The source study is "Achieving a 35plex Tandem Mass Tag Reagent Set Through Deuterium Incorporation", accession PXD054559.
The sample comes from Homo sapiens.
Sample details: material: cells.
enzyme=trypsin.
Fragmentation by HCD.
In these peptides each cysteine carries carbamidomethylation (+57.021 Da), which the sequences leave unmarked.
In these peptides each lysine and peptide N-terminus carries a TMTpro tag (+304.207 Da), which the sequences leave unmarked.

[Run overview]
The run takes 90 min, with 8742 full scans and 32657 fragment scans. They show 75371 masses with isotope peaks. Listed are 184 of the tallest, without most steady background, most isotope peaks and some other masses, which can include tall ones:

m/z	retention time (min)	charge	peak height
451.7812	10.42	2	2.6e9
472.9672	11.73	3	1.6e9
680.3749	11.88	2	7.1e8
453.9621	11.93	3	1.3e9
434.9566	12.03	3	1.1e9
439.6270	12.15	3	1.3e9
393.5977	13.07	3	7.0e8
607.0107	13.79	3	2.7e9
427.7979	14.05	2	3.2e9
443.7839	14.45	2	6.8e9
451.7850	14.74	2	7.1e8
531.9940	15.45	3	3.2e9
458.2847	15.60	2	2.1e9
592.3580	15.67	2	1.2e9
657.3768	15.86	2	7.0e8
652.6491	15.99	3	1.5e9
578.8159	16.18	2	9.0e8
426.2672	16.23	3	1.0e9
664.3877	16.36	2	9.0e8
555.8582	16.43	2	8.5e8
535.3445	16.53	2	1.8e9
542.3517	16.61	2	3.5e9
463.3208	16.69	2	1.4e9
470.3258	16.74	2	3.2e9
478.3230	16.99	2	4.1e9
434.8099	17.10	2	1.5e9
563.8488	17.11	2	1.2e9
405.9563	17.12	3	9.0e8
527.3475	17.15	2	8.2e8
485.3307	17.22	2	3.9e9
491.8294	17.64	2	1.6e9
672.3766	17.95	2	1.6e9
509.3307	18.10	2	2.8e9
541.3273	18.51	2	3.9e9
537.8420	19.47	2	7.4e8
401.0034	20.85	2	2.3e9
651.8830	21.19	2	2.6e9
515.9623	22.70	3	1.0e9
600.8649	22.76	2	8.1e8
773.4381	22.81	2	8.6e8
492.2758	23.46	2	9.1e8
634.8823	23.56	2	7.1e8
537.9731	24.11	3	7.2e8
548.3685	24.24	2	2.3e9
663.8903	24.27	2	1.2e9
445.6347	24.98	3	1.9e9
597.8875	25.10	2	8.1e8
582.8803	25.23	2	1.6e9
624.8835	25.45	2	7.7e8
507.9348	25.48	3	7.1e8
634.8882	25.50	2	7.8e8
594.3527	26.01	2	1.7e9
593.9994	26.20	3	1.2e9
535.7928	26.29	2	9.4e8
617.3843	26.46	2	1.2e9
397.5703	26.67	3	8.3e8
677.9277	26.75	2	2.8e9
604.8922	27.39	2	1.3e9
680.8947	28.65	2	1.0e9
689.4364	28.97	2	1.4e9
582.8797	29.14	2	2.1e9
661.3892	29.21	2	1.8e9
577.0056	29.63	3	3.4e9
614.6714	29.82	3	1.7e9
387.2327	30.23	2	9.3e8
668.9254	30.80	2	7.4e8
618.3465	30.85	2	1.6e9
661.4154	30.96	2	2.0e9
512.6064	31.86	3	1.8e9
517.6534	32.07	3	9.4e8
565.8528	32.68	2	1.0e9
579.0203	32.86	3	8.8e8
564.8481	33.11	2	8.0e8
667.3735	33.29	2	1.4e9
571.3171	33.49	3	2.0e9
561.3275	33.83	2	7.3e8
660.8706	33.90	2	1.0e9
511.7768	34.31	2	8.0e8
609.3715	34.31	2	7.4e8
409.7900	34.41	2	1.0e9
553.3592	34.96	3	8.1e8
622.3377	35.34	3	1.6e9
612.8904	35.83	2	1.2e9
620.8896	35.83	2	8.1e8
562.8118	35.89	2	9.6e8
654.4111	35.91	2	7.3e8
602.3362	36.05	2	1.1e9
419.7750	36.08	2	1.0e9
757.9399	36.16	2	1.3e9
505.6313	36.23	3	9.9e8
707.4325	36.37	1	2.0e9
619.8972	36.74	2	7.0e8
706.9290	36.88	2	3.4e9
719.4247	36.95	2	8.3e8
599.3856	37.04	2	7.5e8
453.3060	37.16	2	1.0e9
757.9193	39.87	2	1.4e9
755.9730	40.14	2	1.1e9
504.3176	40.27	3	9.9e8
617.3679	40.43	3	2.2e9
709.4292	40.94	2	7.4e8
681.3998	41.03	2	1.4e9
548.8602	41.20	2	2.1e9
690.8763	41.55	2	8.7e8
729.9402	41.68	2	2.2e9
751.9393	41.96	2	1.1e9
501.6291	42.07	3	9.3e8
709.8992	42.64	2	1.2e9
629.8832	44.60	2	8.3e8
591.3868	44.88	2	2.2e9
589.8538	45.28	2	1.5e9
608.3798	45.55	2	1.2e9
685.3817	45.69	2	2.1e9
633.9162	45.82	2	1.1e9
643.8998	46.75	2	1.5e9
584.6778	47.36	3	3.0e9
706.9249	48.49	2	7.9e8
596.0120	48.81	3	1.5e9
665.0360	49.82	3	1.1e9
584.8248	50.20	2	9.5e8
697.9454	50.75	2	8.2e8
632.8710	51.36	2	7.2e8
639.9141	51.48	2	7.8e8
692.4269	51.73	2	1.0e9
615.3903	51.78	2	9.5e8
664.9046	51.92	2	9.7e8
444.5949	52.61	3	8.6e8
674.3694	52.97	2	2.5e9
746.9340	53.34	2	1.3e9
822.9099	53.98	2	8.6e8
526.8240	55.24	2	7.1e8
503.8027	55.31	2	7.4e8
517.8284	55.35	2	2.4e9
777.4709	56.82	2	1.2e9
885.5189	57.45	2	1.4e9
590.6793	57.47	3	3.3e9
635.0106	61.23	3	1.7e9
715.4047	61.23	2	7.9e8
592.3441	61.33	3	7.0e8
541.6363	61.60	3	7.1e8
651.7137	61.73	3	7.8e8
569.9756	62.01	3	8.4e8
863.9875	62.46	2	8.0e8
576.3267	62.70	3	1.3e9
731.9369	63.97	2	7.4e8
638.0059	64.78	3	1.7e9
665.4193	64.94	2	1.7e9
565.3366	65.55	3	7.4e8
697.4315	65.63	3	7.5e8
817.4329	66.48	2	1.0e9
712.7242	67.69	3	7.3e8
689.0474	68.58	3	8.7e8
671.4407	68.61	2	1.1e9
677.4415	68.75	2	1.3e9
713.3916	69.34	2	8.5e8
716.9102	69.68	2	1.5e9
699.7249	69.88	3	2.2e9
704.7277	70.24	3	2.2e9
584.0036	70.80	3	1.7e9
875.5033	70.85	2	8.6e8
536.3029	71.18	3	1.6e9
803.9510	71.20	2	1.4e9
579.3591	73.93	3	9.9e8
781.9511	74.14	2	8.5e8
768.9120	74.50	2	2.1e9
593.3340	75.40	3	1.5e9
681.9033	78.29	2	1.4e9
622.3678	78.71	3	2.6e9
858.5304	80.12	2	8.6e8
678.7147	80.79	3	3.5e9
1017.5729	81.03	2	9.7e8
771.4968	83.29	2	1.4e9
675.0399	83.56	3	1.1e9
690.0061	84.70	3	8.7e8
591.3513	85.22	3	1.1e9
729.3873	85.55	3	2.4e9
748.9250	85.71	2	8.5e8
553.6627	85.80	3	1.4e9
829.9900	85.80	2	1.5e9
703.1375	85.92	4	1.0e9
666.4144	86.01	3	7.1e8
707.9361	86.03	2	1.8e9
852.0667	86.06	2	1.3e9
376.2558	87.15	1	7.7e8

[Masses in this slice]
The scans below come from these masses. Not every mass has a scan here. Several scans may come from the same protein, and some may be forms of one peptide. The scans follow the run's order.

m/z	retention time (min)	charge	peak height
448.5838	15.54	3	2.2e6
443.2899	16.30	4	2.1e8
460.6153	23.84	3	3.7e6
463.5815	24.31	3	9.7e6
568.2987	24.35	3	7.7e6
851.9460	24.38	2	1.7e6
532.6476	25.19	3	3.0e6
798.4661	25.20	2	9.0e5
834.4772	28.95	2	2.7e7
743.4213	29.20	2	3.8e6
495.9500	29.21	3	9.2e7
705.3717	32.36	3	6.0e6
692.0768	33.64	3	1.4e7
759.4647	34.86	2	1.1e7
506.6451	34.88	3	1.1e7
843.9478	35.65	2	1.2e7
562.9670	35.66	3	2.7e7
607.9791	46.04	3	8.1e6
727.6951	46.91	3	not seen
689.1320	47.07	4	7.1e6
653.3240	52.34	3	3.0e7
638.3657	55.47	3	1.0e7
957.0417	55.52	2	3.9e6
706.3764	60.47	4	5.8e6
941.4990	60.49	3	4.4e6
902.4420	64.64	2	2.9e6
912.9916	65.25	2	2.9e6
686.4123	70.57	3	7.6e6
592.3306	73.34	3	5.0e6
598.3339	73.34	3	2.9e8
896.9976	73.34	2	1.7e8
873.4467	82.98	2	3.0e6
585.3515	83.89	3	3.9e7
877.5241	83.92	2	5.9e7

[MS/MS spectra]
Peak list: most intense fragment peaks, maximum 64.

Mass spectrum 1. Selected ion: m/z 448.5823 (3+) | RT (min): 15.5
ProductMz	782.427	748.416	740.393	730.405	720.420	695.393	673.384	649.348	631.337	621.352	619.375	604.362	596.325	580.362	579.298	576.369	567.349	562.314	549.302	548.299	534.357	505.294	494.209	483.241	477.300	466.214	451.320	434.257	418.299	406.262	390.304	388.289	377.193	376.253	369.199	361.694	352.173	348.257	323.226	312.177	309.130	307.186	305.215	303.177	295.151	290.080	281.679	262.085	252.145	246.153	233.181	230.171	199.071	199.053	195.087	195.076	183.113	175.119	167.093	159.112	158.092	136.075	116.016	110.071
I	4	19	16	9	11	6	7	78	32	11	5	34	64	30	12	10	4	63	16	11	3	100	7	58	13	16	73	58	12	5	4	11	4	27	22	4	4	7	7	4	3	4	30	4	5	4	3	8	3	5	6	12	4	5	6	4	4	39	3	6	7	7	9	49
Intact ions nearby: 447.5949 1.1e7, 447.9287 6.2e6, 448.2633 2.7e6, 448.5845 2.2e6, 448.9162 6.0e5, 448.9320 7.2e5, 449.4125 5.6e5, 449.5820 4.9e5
Best match: AADSVLNGHR, probability 99%
Protein: SNF-related serine/threonine-protein kinase (SNRK, Q9NRH2)
Labelled peaks:
immonium H	110.07
y1-NH3+	158.09
int GH-CO	167.09
y1+	175.12
int GH	195.09
y2-NH3+	295.15
intact tag	305.22
int NGH	309.13
y2+	312.18
a1+	348.26
y3-NH3+	352.17
y3+	369.20
b1+	376.25
y4-NH3+	466.21
y4+	483.24
b3+	562.31
y5-NH3+	579.30
y5+	596.33
a4+	621.35
b4-H2O+	631.34
b4+	649.35
y6+	695.39
a5+	720.42
b5-H2O+	730.41
b5+	748.42
y7+	782.43

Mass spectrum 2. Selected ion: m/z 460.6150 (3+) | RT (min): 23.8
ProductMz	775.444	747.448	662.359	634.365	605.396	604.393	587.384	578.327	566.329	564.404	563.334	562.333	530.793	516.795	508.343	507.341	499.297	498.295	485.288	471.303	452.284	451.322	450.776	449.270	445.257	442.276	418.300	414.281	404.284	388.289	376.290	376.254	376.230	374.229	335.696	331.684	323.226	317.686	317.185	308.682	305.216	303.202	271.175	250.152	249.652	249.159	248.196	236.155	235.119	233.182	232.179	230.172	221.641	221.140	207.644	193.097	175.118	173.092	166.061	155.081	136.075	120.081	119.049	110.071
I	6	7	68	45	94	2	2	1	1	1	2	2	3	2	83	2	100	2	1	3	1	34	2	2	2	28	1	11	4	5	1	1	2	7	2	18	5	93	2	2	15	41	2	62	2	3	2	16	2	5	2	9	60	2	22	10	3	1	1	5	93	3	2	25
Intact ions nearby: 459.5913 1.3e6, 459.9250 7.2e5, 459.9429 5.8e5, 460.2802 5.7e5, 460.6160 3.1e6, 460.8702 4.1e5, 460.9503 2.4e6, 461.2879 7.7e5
Best match: HGYIPGK, probability 99%
Protein: Coronin-1C (CORO1C, Q9ULV4)
Labelled peaks:
immonium H	110.07
immonium Y	136.08
int PG	155.08
b1++	221.64
b2++	250.15
y3++	303.20
intact tag	305.22
b3++	331.68
a1+	414.28
b1+	442.28
y1+	451.32
a2+	471.30
b2+	499.30
y2+	508.34
y3-H2O+	587.38
y3+	605.40
a3+	634.37
b3+	662.36
a4+	747.45
b4+	775.44

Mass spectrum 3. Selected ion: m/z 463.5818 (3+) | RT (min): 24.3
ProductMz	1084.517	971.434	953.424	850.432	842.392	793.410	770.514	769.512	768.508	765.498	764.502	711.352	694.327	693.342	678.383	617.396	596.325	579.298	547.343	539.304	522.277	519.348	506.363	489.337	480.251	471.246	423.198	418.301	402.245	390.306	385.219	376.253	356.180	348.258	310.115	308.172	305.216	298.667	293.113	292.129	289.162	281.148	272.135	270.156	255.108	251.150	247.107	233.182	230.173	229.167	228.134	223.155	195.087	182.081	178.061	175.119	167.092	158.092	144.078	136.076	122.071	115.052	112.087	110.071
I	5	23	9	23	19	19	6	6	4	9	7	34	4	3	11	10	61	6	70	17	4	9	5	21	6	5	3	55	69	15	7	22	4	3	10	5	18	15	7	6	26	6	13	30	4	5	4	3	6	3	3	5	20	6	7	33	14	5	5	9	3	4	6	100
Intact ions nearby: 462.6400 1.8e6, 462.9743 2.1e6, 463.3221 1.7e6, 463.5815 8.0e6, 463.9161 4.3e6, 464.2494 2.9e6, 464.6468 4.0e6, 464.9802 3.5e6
Best match: LEMDGHLNR, probability 99%
Protein: 45 kDa calcium-binding protein (SDF4, Q9BRK5)
Labelled peaks:
immonium H	110.07
immonium R-NH3	112.09
y1-NH3+	158.09
int GH-CO	167.09
y1+	175.12
int GH	195.09
int HL-CO	223.16
int LN	228.13
int HL	251.15
y4++	270.16
y2-NH3+	272.14
y2+	289.16
y5++	298.67
intact tag	305.22
int GHL	308.17
int DGH	310.12
y6++	356.18
y3-NH3+	385.22
a1+	390.31
y3+	402.25
b1+	418.30
int DGHL	423.20
a2+	519.35
y4-NH3+	522.28
y4+	539.30
b2+	547.34
y5-NH3+	579.30
y5+	596.33
b3+	678.38
y6-H2O+	693.34
y6-NH3+	694.33
y6+	711.35
b4+	793.41
y7+	842.39
b5+	850.43
y8-H2O+	953.42
y8+	971.43

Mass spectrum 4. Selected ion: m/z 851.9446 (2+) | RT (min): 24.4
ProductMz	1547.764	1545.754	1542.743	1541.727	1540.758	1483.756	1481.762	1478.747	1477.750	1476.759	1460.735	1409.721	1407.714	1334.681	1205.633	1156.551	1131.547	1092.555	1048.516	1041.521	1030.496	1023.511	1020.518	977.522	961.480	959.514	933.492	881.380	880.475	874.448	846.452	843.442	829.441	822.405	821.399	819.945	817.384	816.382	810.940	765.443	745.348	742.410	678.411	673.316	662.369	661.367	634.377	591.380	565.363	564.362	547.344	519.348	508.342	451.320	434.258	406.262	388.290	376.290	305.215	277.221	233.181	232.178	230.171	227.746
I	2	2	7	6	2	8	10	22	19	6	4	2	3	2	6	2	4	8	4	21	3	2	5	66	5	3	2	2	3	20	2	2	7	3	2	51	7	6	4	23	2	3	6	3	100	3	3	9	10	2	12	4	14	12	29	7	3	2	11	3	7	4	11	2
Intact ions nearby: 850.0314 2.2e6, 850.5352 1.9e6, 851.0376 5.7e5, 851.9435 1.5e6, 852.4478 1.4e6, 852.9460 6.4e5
Best match: ELDPDSSM[+15.9949]GK, probability 99%
Protein: Bargin (BARGIN, Q6ZT62) (or a close relative)
Labelled peaks:
intact tag	305.22
a1+	406.26
b1+	434.26
y1+	451.32
y2+	508.34
a2+	519.35
b2+	547.34
y3-CH4SO+	591.38
a3+	634.38
b3+	662.37
y4-CH4SO+	678.41
y4+	742.41
y5-CH4SO+	765.44
parent-CH4SO++	819.95
y5+	829.44
a5+	846.45
b5+	874.45
y6-CH4SO+	880.48
a6+	933.49
b6+	961.48
y7-CH4SO+	977.52
a7+	1020.52
y7-H2O+	1023.51
b7-H2O+	1030.50
y7+	1041.52
b7+	1048.52
y8-CH4SO+	1092.56
b8-CH4SO+	1131.55
y8+	1156.55
y9-CH4SO+	1205.63

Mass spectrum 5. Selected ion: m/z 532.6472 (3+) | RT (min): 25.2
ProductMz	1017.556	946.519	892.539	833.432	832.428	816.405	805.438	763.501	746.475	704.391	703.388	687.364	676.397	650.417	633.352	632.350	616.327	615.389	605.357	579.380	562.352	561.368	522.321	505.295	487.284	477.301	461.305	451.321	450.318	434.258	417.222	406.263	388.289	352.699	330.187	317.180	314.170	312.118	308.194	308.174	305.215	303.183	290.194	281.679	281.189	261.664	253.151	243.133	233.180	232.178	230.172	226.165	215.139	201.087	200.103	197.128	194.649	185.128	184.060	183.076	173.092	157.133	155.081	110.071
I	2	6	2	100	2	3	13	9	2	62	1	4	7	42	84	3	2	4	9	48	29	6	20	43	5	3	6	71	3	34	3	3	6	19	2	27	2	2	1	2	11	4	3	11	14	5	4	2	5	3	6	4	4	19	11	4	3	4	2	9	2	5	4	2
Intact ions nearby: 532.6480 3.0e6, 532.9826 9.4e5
Best match: EAQAELAQK, probability 99%
Protein: NEDD4-binding protein 3 (N4BP3, O15049)
Labelled peaks:
int LA-CO	157.13
int AE-CO	173.09
int AE-H2O	183.08
int LA	185.13
int AQ	200.10
int AE	201.09
int EL-CO	215.14
y1++	226.17
int EL	243.13
y2-NH3++	281.68
y2++	290.19
intact tag	305.22
int AEL	314.17
a1+	406.26
b1+	434.26
y1+	451.32
a2+	477.30
b2-H2O+	487.28
b2+	505.30
y2-H2O+	561.37
y2-NH3+	562.35
y2+	579.38
a3+	605.36
b3-NH3+	616.33
b3+	633.35
y3+	650.42
a4+	676.40
b4-NH3+	687.36
b4+	704.39
y4-NH3+	746.48
y4+	763.50
a5+	805.44
b5-NH3+	816.41
b5+	833.43
y5+	892.54
b6+	946.52
b7+	1017.56

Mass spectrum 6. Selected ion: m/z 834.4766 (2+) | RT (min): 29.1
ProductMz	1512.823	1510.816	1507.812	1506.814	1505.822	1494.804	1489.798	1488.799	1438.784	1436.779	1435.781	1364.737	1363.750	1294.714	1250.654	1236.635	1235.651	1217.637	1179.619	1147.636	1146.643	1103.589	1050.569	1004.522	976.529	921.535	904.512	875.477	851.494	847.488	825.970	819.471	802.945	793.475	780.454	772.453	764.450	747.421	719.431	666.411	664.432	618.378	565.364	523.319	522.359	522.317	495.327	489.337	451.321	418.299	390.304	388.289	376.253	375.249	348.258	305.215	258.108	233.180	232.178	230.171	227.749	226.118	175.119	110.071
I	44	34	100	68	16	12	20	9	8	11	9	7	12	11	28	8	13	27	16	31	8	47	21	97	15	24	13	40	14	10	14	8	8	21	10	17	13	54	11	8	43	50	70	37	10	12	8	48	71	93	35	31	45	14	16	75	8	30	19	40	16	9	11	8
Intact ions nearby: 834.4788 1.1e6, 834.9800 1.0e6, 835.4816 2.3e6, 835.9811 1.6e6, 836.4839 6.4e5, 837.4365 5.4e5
Best match: LAEEQEVNK, probability 99%
Protein: Bargin (BARGIN, Q6ZT62) (or a close relative)
Labelled peaks:
int EQ	258.11
intact tag	305.22
a1+	390.30
b1+	418.30
y1+	451.32
b2+	489.34
y2+	565.36
b3+	618.38
y3+	664.43
a4+	719.43
b4+	747.42
y4+	793.48
parent-NH3++	825.97
a5+	847.49
b5+	875.48
y5-NH3+	904.51
y5+	921.54
a6+	976.53
b6+	1004.52
y6+	1050.57
b7+	1103.59
y7+	1179.62
b8+	1217.64
y8+	1250.65

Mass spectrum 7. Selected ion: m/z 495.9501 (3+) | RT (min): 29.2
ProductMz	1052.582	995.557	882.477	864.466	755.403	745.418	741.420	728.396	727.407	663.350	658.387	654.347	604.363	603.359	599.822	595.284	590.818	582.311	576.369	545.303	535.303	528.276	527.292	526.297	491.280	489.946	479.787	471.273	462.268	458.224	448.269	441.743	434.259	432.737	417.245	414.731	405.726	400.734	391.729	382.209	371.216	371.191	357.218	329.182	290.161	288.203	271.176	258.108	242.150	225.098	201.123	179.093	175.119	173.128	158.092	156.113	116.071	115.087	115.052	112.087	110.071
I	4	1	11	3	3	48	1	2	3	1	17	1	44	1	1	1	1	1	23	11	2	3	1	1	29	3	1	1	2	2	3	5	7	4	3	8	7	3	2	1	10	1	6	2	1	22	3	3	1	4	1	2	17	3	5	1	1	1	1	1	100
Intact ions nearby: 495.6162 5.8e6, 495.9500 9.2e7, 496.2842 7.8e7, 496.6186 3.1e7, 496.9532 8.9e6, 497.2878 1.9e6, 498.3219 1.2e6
Best match: EGLHSLQEIR, probability 99%
Protein: MHC class I polypeptide-related sequence A (MICA, Q29983)
Labelled peaks:
immonium H	110.07
immonium R-NH3	112.09
y1-NH3+	158.09
int SL-CO	173.13
y1+	175.12
int SL	201.12
int HS	225.10
int LQ	242.15
int QE	258.11
y2-NH3+	271.18
y2+	288.20
int SLQ	329.18
int LQE	371.19
b4++	371.22
b5-H2O++	405.73
b5++	414.73
y3+	417.25
y7-H2O++	432.74
b1+	434.26
y7++	441.74
int SLQE	458.22
b6-H2O++	462.27
b6++	471.27
parent-H2O+++	489.95
b2+	491.28
b7-H2O++	526.30
y4-H2O+	527.29
y4-NH3+	528.28
b7++	535.30
y4+	545.30
a3+	576.37
b8-H2O++	590.82
b8++	599.82
b3+	604.36
y5+	658.39
y6-H2O+	727.41
y6-NH3+	728.40
b4+	741.42
y6+	745.42
y7-H2O+	864.47
y7+	882.48
y8+	995.56
y9+	1052.58

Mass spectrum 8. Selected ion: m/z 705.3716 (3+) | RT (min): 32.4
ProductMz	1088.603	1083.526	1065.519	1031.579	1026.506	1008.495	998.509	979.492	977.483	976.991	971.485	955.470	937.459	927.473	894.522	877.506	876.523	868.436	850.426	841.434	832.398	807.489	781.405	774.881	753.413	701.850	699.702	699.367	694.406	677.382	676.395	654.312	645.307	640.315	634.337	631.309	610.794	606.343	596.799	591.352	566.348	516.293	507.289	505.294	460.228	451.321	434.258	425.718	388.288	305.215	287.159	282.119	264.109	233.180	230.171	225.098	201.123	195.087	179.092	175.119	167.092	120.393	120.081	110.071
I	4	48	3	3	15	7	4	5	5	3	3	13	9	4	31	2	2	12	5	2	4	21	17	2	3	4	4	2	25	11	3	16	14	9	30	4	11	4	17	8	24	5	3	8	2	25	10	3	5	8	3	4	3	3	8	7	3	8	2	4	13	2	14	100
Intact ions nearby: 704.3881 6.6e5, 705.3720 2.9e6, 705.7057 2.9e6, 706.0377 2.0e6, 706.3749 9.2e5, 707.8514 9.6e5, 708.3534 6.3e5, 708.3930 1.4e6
Best match: EAEFSSAGHSLQDK, probability 99%
Protein: Centrosomal protein of 85 kDa (CEP85, Q6P2H3)
Labelled peaks:
immonium H	110.07
immonium F	120.08
int GH-CO	167.09
int GH	195.09
int SL	201.12
int HS	225.10
int GHS-H2O	264.11
int GHS	282.12
intact tag	305.22
b1+	434.26
y1+	451.32
b2+	505.29
y6-H2O++	507.29
y6++	516.29
y2+	566.35
a3+	606.34
b9++	610.79
b3+	634.34
b10-H2O++	645.31
b10++	654.31
y3-H2O+	676.40
y3-NH3+	677.38
y3+	694.41
parent-H2O+++	699.37
parent-NH3+++	699.70
b11-H2O++	701.85
a4+	753.41
b12++	774.88
b4+	781.41
y4+	807.49
b13++	832.40
b5-H2O+	850.43
b5+	868.44
y5+	894.52
a6+	927.47
b6-H2O+	937.46
b6+	955.47
a7+	998.51
b7-H2O+	1008.50
b7+	1026.51
y6+	1031.58
b8-H2O+	1065.52
b8+	1083.53
y7+	1088.60

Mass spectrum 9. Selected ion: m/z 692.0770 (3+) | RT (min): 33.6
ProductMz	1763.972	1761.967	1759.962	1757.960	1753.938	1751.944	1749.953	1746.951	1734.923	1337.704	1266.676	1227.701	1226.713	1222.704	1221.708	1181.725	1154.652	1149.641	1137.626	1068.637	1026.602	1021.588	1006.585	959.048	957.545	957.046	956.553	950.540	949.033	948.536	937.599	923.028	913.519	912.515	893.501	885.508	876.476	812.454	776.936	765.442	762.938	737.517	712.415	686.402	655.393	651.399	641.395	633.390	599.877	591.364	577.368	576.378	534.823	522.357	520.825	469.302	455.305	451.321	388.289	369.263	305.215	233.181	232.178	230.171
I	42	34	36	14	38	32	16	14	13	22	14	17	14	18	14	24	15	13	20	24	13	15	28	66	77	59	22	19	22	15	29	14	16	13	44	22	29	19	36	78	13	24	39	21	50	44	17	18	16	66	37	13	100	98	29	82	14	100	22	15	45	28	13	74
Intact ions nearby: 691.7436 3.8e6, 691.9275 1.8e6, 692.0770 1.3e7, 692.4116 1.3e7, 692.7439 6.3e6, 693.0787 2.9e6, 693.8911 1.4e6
Best match: KAEMLQNEAK, probability 99%
Protein: Laminin subunit beta-1 (LAMB1, P07942)
Labelled peaks:
intact tag	305.22
b1++	369.26
y1+	451.32
b3++	469.30
y2+	522.36
b4++	534.82
b5++	591.36
y3-H2O+	633.39
y3+	651.40
b6++	655.39
parent-NH3+++	686.40
b7++	712.42
b1+	737.52
y4+	765.44
b8++	776.94
b9++	812.45
y5-NH3+	876.48
y5+	893.50
b3+	937.60
y6+	1006.59
b4+	1068.64
y7+	1137.63
b5+	1181.73
y8+	1266.68
y9+	1337.70

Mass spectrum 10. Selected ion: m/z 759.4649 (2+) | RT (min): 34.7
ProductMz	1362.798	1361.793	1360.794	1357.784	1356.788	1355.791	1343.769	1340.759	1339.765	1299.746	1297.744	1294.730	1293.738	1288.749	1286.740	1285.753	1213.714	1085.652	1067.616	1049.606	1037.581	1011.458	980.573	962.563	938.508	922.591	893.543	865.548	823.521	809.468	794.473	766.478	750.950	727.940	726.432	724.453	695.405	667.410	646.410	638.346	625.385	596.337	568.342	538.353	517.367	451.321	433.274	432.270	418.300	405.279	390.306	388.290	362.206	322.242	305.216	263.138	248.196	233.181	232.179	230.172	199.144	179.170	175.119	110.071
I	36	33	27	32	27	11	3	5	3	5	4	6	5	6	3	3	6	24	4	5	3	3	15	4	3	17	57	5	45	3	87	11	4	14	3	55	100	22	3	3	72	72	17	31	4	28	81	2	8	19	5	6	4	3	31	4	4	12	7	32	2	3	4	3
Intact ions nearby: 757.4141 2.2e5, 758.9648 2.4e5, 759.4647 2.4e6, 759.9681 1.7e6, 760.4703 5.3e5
Best match: QYVVVSSK, probability 99%
Protein: Rho-associated protein kinase 1 (ROCK1, Q13464)
Labelled peaks:
int VV	199.14
int YV	263.14
intact tag	305.22
int YVV	362.21
a1+	405.28
b1+	433.27
y1+	451.32
y2+	538.35
a2+	568.34
b2+	596.34
y3+	625.39
a3+	667.41
b3+	695.41
y4+	724.45
parent-NH3++	750.95
a4+	766.48
b4+	794.47
y5+	823.52
a5+	865.55
b5+	893.54
y6+	922.59
b6-H2O+	962.56
b6+	980.57
b7+	1067.62
y7+	1085.65

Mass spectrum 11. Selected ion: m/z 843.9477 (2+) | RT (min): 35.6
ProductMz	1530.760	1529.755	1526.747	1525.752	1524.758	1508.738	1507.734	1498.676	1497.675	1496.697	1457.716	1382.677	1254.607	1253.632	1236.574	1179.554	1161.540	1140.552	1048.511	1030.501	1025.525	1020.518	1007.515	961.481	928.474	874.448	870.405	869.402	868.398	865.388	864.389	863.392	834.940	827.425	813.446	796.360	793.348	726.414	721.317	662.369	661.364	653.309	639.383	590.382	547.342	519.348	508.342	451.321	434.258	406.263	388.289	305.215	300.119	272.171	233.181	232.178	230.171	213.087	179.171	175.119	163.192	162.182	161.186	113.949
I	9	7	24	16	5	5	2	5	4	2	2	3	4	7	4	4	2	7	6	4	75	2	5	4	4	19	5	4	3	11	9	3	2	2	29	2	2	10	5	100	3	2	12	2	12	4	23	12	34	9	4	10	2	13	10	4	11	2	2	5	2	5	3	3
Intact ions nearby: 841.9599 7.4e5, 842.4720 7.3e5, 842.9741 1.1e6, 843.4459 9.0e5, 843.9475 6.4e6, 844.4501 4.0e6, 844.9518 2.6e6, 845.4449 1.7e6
Compared with scan 4, this peptide measures about 15.99 Da lighter. The peaks in common include that scan's b1+, b2+, b3+, b5+, b6+, b7+, y1+ and y2+. Moved by the same mass: scan 4's y4+ to 726.41, y5+ to 813.45, y7+ to 1025.53, y8+ to 1140.55.
Best match: ELDPDSSMGK, probability 99%
Protein: Bargin (BARGIN, Q6ZT62) (or a close relative)
Labelled peaks:
int DP	213.09
int PDS	300.12
intact tag	305.22
a1+	406.26
b1+	434.26
y1+	451.32
y2+	508.34
a2+	519.35
b2+	547.34
y3+	639.38
b3+	662.37
y4+	726.41
y5+	813.45
parent-H2O++	834.94
b5+	874.45
y6+	928.47
b6+	961.48
y7-H2O+	1007.52
a7+	1020.52
y7+	1025.53
b7-H2O+	1030.50
b7+	1048.51
y8+	1140.55
b8-H2O+	1161.54
b8+	1179.55
b9+	1236.57
y9+	1253.63

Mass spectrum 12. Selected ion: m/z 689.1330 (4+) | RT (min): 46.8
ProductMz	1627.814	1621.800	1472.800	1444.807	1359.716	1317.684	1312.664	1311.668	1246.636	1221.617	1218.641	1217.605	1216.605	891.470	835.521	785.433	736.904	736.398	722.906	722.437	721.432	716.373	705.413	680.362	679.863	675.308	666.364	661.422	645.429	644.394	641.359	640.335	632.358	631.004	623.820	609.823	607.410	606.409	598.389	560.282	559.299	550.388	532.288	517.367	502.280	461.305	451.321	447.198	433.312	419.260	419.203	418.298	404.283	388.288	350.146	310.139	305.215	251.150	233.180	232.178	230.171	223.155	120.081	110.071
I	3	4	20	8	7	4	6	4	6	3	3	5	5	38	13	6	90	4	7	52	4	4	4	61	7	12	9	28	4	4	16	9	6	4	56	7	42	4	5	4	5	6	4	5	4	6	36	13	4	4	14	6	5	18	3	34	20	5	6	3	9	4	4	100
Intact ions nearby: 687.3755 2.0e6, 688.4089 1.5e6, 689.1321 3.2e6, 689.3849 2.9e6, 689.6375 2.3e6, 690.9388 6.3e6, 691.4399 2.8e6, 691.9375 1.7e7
Best match: VANREENEILPPDHLN[+0.9840]GVK, probability 99%
Protein: 45 kDa calcium-binding protein (SDF4, Q9BRK5)
Labelled peaks:
immonium H	110.07
int HL-CO	223.16
int HL	251.15
intact tag	305.22
int PPD	310.14
int PDH	350.15
b1+	404.28
y1-H2O+	433.31
int PPDH	447.20
y1+	451.32
b6++	502.28
y2+	550.39
b7++	559.30
int PPDHL	560.28
y3+	607.41
b8++	623.82
y9-H2O++	632.36
b14+++	640.34
y9++	641.36
int PPDHLN[+0.9840]	675.31
b9++	680.36
y4-NH3+	705.41
b16+++	716.37
y4+	722.44
b10++	736.90
b11++	785.43
y5+	835.52
b13++	891.47
a8+	1218.64
b8+	1246.64
b9+	1359.72
a10+	1444.81
b10+	1472.80

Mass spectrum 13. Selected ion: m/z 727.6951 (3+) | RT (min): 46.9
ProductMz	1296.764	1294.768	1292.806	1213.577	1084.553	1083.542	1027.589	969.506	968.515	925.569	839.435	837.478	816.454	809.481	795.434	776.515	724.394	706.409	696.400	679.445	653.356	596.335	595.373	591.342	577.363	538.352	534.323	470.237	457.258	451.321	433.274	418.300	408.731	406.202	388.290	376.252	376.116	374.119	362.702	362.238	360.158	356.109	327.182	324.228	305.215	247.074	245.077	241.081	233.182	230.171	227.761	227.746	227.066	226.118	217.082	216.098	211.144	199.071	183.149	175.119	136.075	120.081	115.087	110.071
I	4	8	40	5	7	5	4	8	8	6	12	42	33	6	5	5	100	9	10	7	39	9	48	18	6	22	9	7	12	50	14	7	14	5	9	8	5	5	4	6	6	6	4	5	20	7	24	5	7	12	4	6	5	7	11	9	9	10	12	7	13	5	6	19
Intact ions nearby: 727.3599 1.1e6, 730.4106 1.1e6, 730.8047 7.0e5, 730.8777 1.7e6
Best match: GAYGALMDEEDEGSK with an M+1 precursor, probability 99%
Protein: Chromodomain-helicase-DNA-binding protein 6 (CHD6, Q8TD26) (or a close relative)
Labelled peaks:
immonium Y	136.08
int DE-CO	217.08
int DE-H2O	227.07
int DE	245.08
int MD	247.07
intact tag	305.22
int DEE-H2O	356.11
int LMD	360.16
b1+	362.24
int DEE	374.12
int MDE	376.12
b2+	433.27
y1+	451.32
y2+	538.35
y3-H2O+	577.36
y3+	595.37
b3+	596.34
b4+	653.36
a5+	696.40
y4-H2O+	706.41
b5+	724.39
a6+	809.48
b6+	837.48
y5+	839.44
b7+	968.52
b8+	1083.54
b8+ M+1	1084.55

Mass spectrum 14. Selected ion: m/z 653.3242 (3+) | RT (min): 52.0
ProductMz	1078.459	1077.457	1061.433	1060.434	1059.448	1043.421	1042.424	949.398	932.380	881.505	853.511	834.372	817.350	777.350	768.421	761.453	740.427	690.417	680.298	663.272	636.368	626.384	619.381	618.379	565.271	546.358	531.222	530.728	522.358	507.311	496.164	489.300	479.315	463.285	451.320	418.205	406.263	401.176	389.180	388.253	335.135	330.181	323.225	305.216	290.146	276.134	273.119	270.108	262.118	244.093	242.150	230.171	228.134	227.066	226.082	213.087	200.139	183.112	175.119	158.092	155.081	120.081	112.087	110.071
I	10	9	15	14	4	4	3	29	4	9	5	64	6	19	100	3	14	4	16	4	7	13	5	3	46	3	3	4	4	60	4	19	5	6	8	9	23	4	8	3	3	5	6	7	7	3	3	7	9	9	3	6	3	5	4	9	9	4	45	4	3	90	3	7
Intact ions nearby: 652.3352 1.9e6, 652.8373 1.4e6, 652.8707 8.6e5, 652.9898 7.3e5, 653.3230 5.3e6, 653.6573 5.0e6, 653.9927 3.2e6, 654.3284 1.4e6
Best match: TTFNIQDGPDFQDR, probability 99%
Protein: Thioredoxin, mitochondrial (TXN2, Q99757)
Labelled peaks:
immonium R-NH3	112.09
immonium F	120.08
int GP	155.08
y1-NH3+	158.09
y1+	175.12
int NI-CO	200.14
int PD	213.09
int NI	228.13
int IQ	242.15
int QD	244.09
int FN	262.12
int DGP	270.11
y2-NH3+	273.12
int FQ	276.13
y2+	290.15
intact tag	305.22
y6++	389.18
y3-NH3+	401.18
b1+	406.26
y3+	418.21
a2+	479.32
b2-H2O+	489.30
b2+	507.31
y4+	565.27
a3+	626.38
b3-H2O+	636.37
y5-NH3+	663.27
y5+	680.30
a4+	740.43
b4+	768.42
y6+	777.35
y7-NH3+	817.35
y7+	834.37
a5+	853.51
b5+	881.51
y8-NH3+	932.38
y8+	949.40
y9-H2O+	1059.45
y9-NH3+	1060.43
y9-NH3+ M+1	1061.43
y9+	1077.46
y9+ M+1	1078.46

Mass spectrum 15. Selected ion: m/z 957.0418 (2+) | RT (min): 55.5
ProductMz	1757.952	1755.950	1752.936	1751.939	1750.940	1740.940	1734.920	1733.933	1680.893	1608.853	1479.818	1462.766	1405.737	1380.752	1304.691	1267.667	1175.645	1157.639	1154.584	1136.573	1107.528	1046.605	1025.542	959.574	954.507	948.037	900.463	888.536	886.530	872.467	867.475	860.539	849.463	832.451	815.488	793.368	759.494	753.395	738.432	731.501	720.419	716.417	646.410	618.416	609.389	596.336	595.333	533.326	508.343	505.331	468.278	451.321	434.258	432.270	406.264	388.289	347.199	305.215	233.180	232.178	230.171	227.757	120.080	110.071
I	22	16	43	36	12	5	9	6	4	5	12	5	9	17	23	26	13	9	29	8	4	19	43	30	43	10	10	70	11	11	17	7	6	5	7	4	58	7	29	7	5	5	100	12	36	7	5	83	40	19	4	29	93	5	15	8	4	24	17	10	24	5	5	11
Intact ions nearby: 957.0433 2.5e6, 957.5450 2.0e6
Best match: EVLLEASEETGK, probability 99%
Protein: Unconventional prefoldin RPB5 interactor 1 (URI1, O94763)
Labelled peaks:
intact tag	305.22
a1+	406.26
b1+	434.26
y1+	451.32
a2+	505.33
y2+	508.34
b2+	533.33
y3+	609.39
a3+	618.42
b3+	646.41
y4-H2O+	720.42
a4+	731.50
y4+	738.43
b4+	759.49
y5-H2O+	849.46
a5+	860.54
y5+	867.48
b5+	888.54
parent-H2O++	948.04
y6+	954.51
b6+	959.57
y7+	1025.54
b7+	1046.61
y8-H2O+	1136.57
y8+	1154.58
b8-H2O+	1157.64
b8+	1175.65
y9+	1267.67
b9+	1304.69
y10+	1380.75
b10+	1405.74
b11+	1462.77
y11+	1479.82

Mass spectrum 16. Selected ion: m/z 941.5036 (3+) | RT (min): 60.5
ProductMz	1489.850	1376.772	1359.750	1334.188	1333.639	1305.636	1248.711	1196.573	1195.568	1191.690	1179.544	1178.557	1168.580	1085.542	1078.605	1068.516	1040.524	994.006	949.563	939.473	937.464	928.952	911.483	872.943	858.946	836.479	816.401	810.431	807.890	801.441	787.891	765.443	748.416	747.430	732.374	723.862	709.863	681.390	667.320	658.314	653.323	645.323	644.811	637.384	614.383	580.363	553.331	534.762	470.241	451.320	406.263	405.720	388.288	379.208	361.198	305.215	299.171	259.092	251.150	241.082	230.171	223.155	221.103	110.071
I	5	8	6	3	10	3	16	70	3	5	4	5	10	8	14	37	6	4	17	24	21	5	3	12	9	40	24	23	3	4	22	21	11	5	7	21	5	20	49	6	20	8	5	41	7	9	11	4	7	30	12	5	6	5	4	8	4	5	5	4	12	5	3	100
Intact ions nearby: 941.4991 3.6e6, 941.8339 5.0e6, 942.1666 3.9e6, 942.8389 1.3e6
Best match: TFQEEEQHLQGLEIAQGEK, probability 99%
Protein: E3 ubiquitin-protein ligase RNF8 (RNF8, O76064)
Labelled peaks:
immonium H	110.07
int HL-CO	223.16
int EE-H2O	241.08
int HL	251.15
int EE	259.09
int LQG	299.17
intact tag	305.22
int QHL	379.21
b1+	406.26
y1+	451.32
b2+	553.33
y2+	580.36
y3+	637.38
b8-H2O++	658.31
b8++	667.32
b3+	681.39
b9++	723.86
y4-H2O+	747.43
y4-NH3+	748.42
y4+	765.44
b10++	787.89
b11-NH3++	807.89
b4+	810.43
b11++	816.40
y5+	836.48
b12++	872.94
a5+	911.48
b13-NH3++	928.95
b13++	937.46
b5+	939.47
y6+	949.56
b14++	994.01
a6+	1040.52
b6+	1068.52
y7+	1078.61
a7+	1168.58
b7-H2O+	1178.56
b7-NH3+	1179.54
y8+	1191.69
b7+	1196.57
y9+	1248.71
a8+	1305.64
b8+	1333.64
y10-NH3+	1359.75
y10+	1376.77
y11+	1489.85

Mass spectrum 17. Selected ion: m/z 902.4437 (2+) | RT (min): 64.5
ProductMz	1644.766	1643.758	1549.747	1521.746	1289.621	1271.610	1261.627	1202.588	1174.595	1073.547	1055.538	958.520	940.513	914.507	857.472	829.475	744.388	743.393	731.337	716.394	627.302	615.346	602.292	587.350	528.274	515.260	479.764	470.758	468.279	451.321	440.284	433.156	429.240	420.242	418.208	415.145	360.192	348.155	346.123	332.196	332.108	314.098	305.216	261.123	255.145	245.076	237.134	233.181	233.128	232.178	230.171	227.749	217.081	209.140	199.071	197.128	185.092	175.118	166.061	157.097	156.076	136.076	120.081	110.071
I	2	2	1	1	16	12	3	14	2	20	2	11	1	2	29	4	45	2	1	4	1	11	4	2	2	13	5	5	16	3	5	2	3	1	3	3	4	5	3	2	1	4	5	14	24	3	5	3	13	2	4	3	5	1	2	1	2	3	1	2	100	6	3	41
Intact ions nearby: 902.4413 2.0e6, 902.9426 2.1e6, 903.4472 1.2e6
Best match: YFEITDESPYVH, probability 99%
Protein: Coronin-1C (CORO1C, Q9ULV4)
Labelled peaks:
immonium H	110.07
immonium F	120.08
immonium Y	136.08
y1+	156.08
int SP-CO	157.10
int SP	185.09
int TD-H2O	199.07
int TD	217.08
int PY-CO	233.13
y2-H2O+	237.13
int DE	245.08
y2+	255.15
int PY	261.12
intact tag	305.22
int DES-H2O	314.10
int DES	332.11
int TDE	346.12
int SPY	348.16
int PYV	360.19
y3+	418.21
int TDES	433.16
a1+	440.28
b1+	468.28
y4+	515.26
a2+	587.35
y5+	602.29
b2+	615.35
a3+	716.39
y6+	731.34
b3+	744.39
a4+	829.48
b4+	857.47
b5-H2O+	940.51
b5+	958.52
b6-H2O+	1055.54
b6+	1073.55
a7+	1174.60
b7+	1202.59
a8+	1261.63
b8-H2O+	1271.61
b8+	1289.62
a10+	1521.75
b10+	1549.75

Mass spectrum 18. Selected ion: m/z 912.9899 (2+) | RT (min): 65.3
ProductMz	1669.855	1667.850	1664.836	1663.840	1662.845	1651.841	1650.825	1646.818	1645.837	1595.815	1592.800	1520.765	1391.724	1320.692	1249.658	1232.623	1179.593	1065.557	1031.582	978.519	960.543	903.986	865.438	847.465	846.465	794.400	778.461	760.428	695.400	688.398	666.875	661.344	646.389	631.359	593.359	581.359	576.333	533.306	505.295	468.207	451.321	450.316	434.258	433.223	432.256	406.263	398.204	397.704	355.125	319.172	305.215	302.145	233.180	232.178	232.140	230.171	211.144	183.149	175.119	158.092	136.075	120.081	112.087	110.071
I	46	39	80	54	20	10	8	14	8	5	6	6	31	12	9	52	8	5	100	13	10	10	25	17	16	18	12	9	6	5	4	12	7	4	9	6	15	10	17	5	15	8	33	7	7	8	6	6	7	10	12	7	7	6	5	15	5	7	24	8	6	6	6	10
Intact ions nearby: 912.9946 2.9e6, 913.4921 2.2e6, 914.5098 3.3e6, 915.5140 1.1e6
Best match: EAAW[+31.9898]AISNLTISGR, probability 90%
Protein: Importin subunit alpha-3 (KPNA4, O00629) (or a close relative)
Labelled peaks:
immonium R-NH3	112.09
y1-NH3+	158.09
y1+	175.12
y2+	232.14
y3-NH3+	302.15
intact tag	305.22
y3+	319.17
a1+	406.26
y4+	432.26
b1+	434.26
b2+	505.30
y5+	533.31
b3+	576.33
y6+	646.39
y7+	760.43
b4+	794.40
y8+	847.47
b5+	865.44
parent-H2O++	903.99
y9+	960.54
b6+	978.52
y10+	1031.58
b7+	1065.56
b8+	1179.59
y11-NH3+	1232.62
y11+	1249.66
y12+	1320.69
y13+	1391.72

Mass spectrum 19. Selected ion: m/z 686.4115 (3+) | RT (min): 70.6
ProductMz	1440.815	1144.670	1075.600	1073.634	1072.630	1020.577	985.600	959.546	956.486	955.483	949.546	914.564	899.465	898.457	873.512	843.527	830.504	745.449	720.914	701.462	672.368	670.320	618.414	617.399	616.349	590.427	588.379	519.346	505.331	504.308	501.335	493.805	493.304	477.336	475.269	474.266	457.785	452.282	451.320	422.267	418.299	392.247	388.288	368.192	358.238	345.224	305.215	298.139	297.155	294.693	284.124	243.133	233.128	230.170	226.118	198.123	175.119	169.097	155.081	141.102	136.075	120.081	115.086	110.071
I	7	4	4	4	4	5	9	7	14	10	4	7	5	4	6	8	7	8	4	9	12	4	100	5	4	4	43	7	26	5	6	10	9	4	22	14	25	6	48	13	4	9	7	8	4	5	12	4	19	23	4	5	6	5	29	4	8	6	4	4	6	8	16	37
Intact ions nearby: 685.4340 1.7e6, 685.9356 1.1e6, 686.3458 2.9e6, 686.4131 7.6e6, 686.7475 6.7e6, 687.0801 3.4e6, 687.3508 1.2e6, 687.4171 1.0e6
Best match: SILPQAALEEIHK, probability 99%
Protein: Short-chain dehydrogenase/reductase 3 (DHRS3, O75911)
Labelled peaks:
immonium H	110.07
int PQ-CO	198.12
int PQ	226.12
int LE	243.13
y2++	294.69
int PQA	297.16
intact tag	305.22
int PQAA	368.19
b1+	392.25
y1+	451.32
a2+	477.34
b2+	505.33
y2+	588.38
b3+	618.41
y3+	701.46
y4+	830.50
b5+	843.53
b6+	914.56
y5+	959.55
b7+	985.60
y6+	1072.63
y6+ M+1	1073.63

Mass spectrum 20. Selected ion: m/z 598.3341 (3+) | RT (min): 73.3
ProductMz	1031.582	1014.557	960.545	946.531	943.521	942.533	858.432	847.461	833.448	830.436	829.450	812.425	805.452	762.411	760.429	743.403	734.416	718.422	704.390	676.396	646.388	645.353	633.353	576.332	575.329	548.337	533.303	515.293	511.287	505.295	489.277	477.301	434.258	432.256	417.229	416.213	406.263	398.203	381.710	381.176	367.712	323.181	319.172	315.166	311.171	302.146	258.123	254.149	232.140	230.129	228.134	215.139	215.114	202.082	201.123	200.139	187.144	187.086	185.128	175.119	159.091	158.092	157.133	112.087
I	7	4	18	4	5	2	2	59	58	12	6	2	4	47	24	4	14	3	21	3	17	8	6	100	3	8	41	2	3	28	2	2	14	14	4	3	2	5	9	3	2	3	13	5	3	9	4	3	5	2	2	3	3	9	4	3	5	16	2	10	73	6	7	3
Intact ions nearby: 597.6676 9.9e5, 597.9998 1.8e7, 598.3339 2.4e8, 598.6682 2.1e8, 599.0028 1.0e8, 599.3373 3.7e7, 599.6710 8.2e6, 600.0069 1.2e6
Relative to scan 18, this peptide measures about 31.98 Da lighter. The peaks in common include scan 18's y3+, y4+, y5+, y6+, y7+, y8+, y9+ and y10+. Shifted by that mass: that scan's b4+ to 762.41, b5+ to 833.45, b6+ to 946.53.
Best match: EAAWAISNLTISGR, probability 99%
Protein: Importin subunit alpha-3 (KPNA4, O00629) (or a close relative)
Labelled peaks:
immonium R-NH3	112.09
int AI-CO	157.13
y1-NH3+	158.09
immonium W	159.09
y1+	175.12
int AI	185.13
int LT-CO	187.14
int NL-CO	200.14
int IS	201.12
int SN	202.08
y2-NH3+	215.11
int LT	215.14
int NL	228.13
int AW-CO	230.13
y2+	232.14
int AW	258.12
y3-NH3+	302.15
int ISN	315.17
y3+	319.17
a1+	406.26
int SNLT	416.21
y4+	432.26
b1+	434.26
a2+	477.30
b2+	505.30
y5-H2O+	515.29
y5+	533.30
a3+	548.34
b3+	576.33
y6+	646.39
a4+	734.42
y7-NH3+	743.40
y7+	760.43
b4+	762.41
a5+	805.45
y8-H2O+	829.45
y8-NH3+	830.44
b5+	833.45
y8+	847.46
y9-H2O+	942.53
y9-NH3+	943.52
b6+	946.53
y9+	960.55
y10-NH3+	1014.56
y10+	1031.58

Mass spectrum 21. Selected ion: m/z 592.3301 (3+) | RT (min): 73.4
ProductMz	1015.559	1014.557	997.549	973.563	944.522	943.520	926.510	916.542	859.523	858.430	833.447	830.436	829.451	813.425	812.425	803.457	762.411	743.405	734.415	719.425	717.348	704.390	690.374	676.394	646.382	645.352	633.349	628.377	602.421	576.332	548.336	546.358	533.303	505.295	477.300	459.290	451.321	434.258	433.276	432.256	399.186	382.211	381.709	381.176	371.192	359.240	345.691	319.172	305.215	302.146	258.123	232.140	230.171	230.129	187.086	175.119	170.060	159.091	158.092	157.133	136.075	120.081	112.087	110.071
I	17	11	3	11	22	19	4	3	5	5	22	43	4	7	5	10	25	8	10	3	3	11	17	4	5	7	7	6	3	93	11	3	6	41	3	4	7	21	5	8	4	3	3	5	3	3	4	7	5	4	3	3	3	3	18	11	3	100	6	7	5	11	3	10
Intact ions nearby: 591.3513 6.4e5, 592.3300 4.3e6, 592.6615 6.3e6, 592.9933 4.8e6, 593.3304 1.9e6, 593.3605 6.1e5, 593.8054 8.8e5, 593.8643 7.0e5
Best match: none found

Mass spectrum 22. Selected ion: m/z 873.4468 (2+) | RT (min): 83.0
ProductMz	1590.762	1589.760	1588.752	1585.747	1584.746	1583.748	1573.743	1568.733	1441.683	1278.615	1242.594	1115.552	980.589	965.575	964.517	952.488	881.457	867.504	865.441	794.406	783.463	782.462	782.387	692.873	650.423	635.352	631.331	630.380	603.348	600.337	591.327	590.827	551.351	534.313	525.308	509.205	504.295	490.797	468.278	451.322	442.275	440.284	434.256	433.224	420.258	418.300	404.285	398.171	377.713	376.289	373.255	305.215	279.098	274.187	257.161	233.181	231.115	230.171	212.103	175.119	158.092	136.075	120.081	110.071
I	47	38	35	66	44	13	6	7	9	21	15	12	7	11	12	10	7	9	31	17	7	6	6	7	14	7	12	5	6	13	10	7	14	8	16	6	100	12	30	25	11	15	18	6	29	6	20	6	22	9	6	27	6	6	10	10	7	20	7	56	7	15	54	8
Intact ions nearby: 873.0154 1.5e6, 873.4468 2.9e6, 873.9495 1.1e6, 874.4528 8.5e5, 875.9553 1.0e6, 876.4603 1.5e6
Best match: YYYAVYDMVVR, probability 99%
Protein: Laminin subunit beta-1 (LAMB1, P07942)
Labelled peaks:
immonium Y	136.08
y1-NH3+	158.09
y1+	175.12
y2-NH3+	257.16
y2+	274.19
intact tag	305.22
y3+	373.26
int YYA	398.17
a1+	440.28
b1+	468.28
y4+	504.30
int VYDM	509.21
a2+	603.35
y6+	782.39
b3+	794.41
b4+	865.44
y7+	881.46
y8+	952.49
b5+	964.52
y9+	1115.55
b7+	1242.59
y10+	1278.62

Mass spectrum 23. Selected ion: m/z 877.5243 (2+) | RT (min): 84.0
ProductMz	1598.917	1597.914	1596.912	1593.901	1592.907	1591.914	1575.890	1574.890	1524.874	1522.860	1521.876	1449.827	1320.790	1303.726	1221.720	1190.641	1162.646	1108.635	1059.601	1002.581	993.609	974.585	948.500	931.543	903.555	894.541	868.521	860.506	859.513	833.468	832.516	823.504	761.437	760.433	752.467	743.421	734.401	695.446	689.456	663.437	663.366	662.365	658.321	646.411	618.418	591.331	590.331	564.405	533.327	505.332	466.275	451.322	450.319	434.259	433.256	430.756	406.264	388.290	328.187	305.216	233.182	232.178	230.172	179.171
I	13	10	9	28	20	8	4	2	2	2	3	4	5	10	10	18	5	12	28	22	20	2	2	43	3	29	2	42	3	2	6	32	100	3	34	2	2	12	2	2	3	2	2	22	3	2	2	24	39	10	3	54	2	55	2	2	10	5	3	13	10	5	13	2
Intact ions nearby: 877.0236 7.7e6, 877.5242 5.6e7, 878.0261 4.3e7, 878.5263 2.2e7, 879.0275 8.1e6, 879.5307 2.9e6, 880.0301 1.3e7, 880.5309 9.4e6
Best match: EVLDVAAGMIK, probability 99%
Protein: Methionine aminopeptidase 1 (METAP1, P53582)
Labelled peaks:
intact tag	305.22
int VLD	328.19
a1+	406.26
b1+	434.26
y1+	451.32
a2+	505.33
b2+	533.33
y2+	564.41
a3+	618.42
b3+	646.41
y3+	695.45
b4-H2O+	743.42
y4+	752.47
b4+	761.44
y5+	823.50
a5+	832.52
b5+	860.51
parent-H2O++	868.52
y6+	894.54
a6+	903.56
b6+	931.54
a7+	974.59
y7+	993.61
b7+	1002.58
b8+	1059.60
y8+	1108.64
a9+	1162.65
b9+	1190.64
y9+	1221.72
b10+	1303.73
y10+	1320.79

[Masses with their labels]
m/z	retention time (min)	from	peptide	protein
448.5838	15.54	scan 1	AADSVLNGHR	SNRK
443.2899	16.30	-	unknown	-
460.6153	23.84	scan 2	HGYIPGK	CORO1C
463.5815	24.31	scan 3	LEMDGHLNR	SDF4
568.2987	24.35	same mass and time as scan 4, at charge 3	ELDPDSSM[+15.9949]GK	BARGIN (or a close relative)
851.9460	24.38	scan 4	ELDPDSSM[+15.9949]GK	BARGIN (or a close relative)
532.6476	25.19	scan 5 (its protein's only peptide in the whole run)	EAQAELAQK	N4BP3 (rests on one peptide)
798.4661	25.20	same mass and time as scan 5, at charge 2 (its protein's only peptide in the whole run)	EAQAELAQK	N4BP3 (rests on one peptide)
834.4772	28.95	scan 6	LAEEQEVNK	BARGIN (or a close relative)
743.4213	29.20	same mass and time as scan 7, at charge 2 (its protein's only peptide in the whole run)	EGLHSLQEIR	MICA (rests on one peptide)
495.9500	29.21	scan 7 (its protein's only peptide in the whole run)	EGLHSLQEIR	MICA (rests on one peptide)
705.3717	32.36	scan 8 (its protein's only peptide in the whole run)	EAEFSSAGHSLQDK	CEP85 (rests on one peptide)
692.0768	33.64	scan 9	KAEMLQNEAK	LAMB1
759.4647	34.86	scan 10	QYVVVSSK	ROCK1
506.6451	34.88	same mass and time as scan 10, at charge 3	QYVVVSSK	ROCK1
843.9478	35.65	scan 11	ELDPDSSMGK	BARGIN (or a close relative)
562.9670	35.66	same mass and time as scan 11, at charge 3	ELDPDSSMGK	BARGIN (or a close relative)
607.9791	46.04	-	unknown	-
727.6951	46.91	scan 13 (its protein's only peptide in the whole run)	GAYGALMDEEDEGSK with an M+1 precursor	CHD6 (or a close relative) (rests on one peptide)
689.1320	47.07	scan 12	VANREENEILPPDHLN[+0.9840]GVK	SDF4
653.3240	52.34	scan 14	TTFNIQDGPDFQDR	TXN2
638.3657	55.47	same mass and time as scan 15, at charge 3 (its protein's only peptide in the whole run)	EVLLEASEETGK	URI1 (rests on one peptide)
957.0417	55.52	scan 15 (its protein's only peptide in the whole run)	EVLLEASEETGK	URI1 (rests on one peptide)
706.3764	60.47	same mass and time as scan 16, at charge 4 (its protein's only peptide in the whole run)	TFQEEEQHLQGLEIAQGEK	RNF8 (rests on one peptide)
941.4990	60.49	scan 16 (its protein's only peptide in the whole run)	TFQEEEQHLQGLEIAQGEK	RNF8 (rests on one peptide)
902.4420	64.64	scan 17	YFEITDESPYVH	CORO1C
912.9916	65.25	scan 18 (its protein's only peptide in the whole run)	EAAW[+31.9898]AISNLTISGR	KPNA4 (or a close relative) (rests on one peptide)
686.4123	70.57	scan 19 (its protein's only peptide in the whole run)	SILPQAALEEIHK	DHRS3 (rests on one peptide)
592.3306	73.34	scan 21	unknown	-
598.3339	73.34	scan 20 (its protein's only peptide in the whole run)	EAAWAISNLTISGR	KPNA4 (or a close relative) (rests on one peptide)
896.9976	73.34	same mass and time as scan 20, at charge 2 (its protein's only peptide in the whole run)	EAAWAISNLTISGR	KPNA4 (or a close relative) (rests on one peptide)
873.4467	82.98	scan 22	YYYAVYDMVVR	LAMB1
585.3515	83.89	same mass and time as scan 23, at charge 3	EVLDVAAGMIK	METAP1
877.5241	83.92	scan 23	EVLDVAAGMIK	METAP1

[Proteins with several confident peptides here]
- Scans 2 and 17: 2 peptides of Coronin-1C (CORO1C, Q9ULV4). These scans cover residues 292-303 and 392-398 of its 474 residues.
- Scans 3 and 12: 2 peptides of 45 kDa calcium-binding protein (SDF4, Q9BRK5). These scans cover residues 48-75 of its 362 residues.
- Scans 4, 6 and 11: 2 peptides of Bargin (BARGIN, Q6ZT62). These scans cover residues 95-104 and 417-425 of its 677 residues. Each could also come from a close relative.
- Scans 9 and 22: 2 peptides of Laminin subunit beta-1 (LAMB1, P07942). These scans cover residues 258-268 and 1718-1727 of its 1786 residues.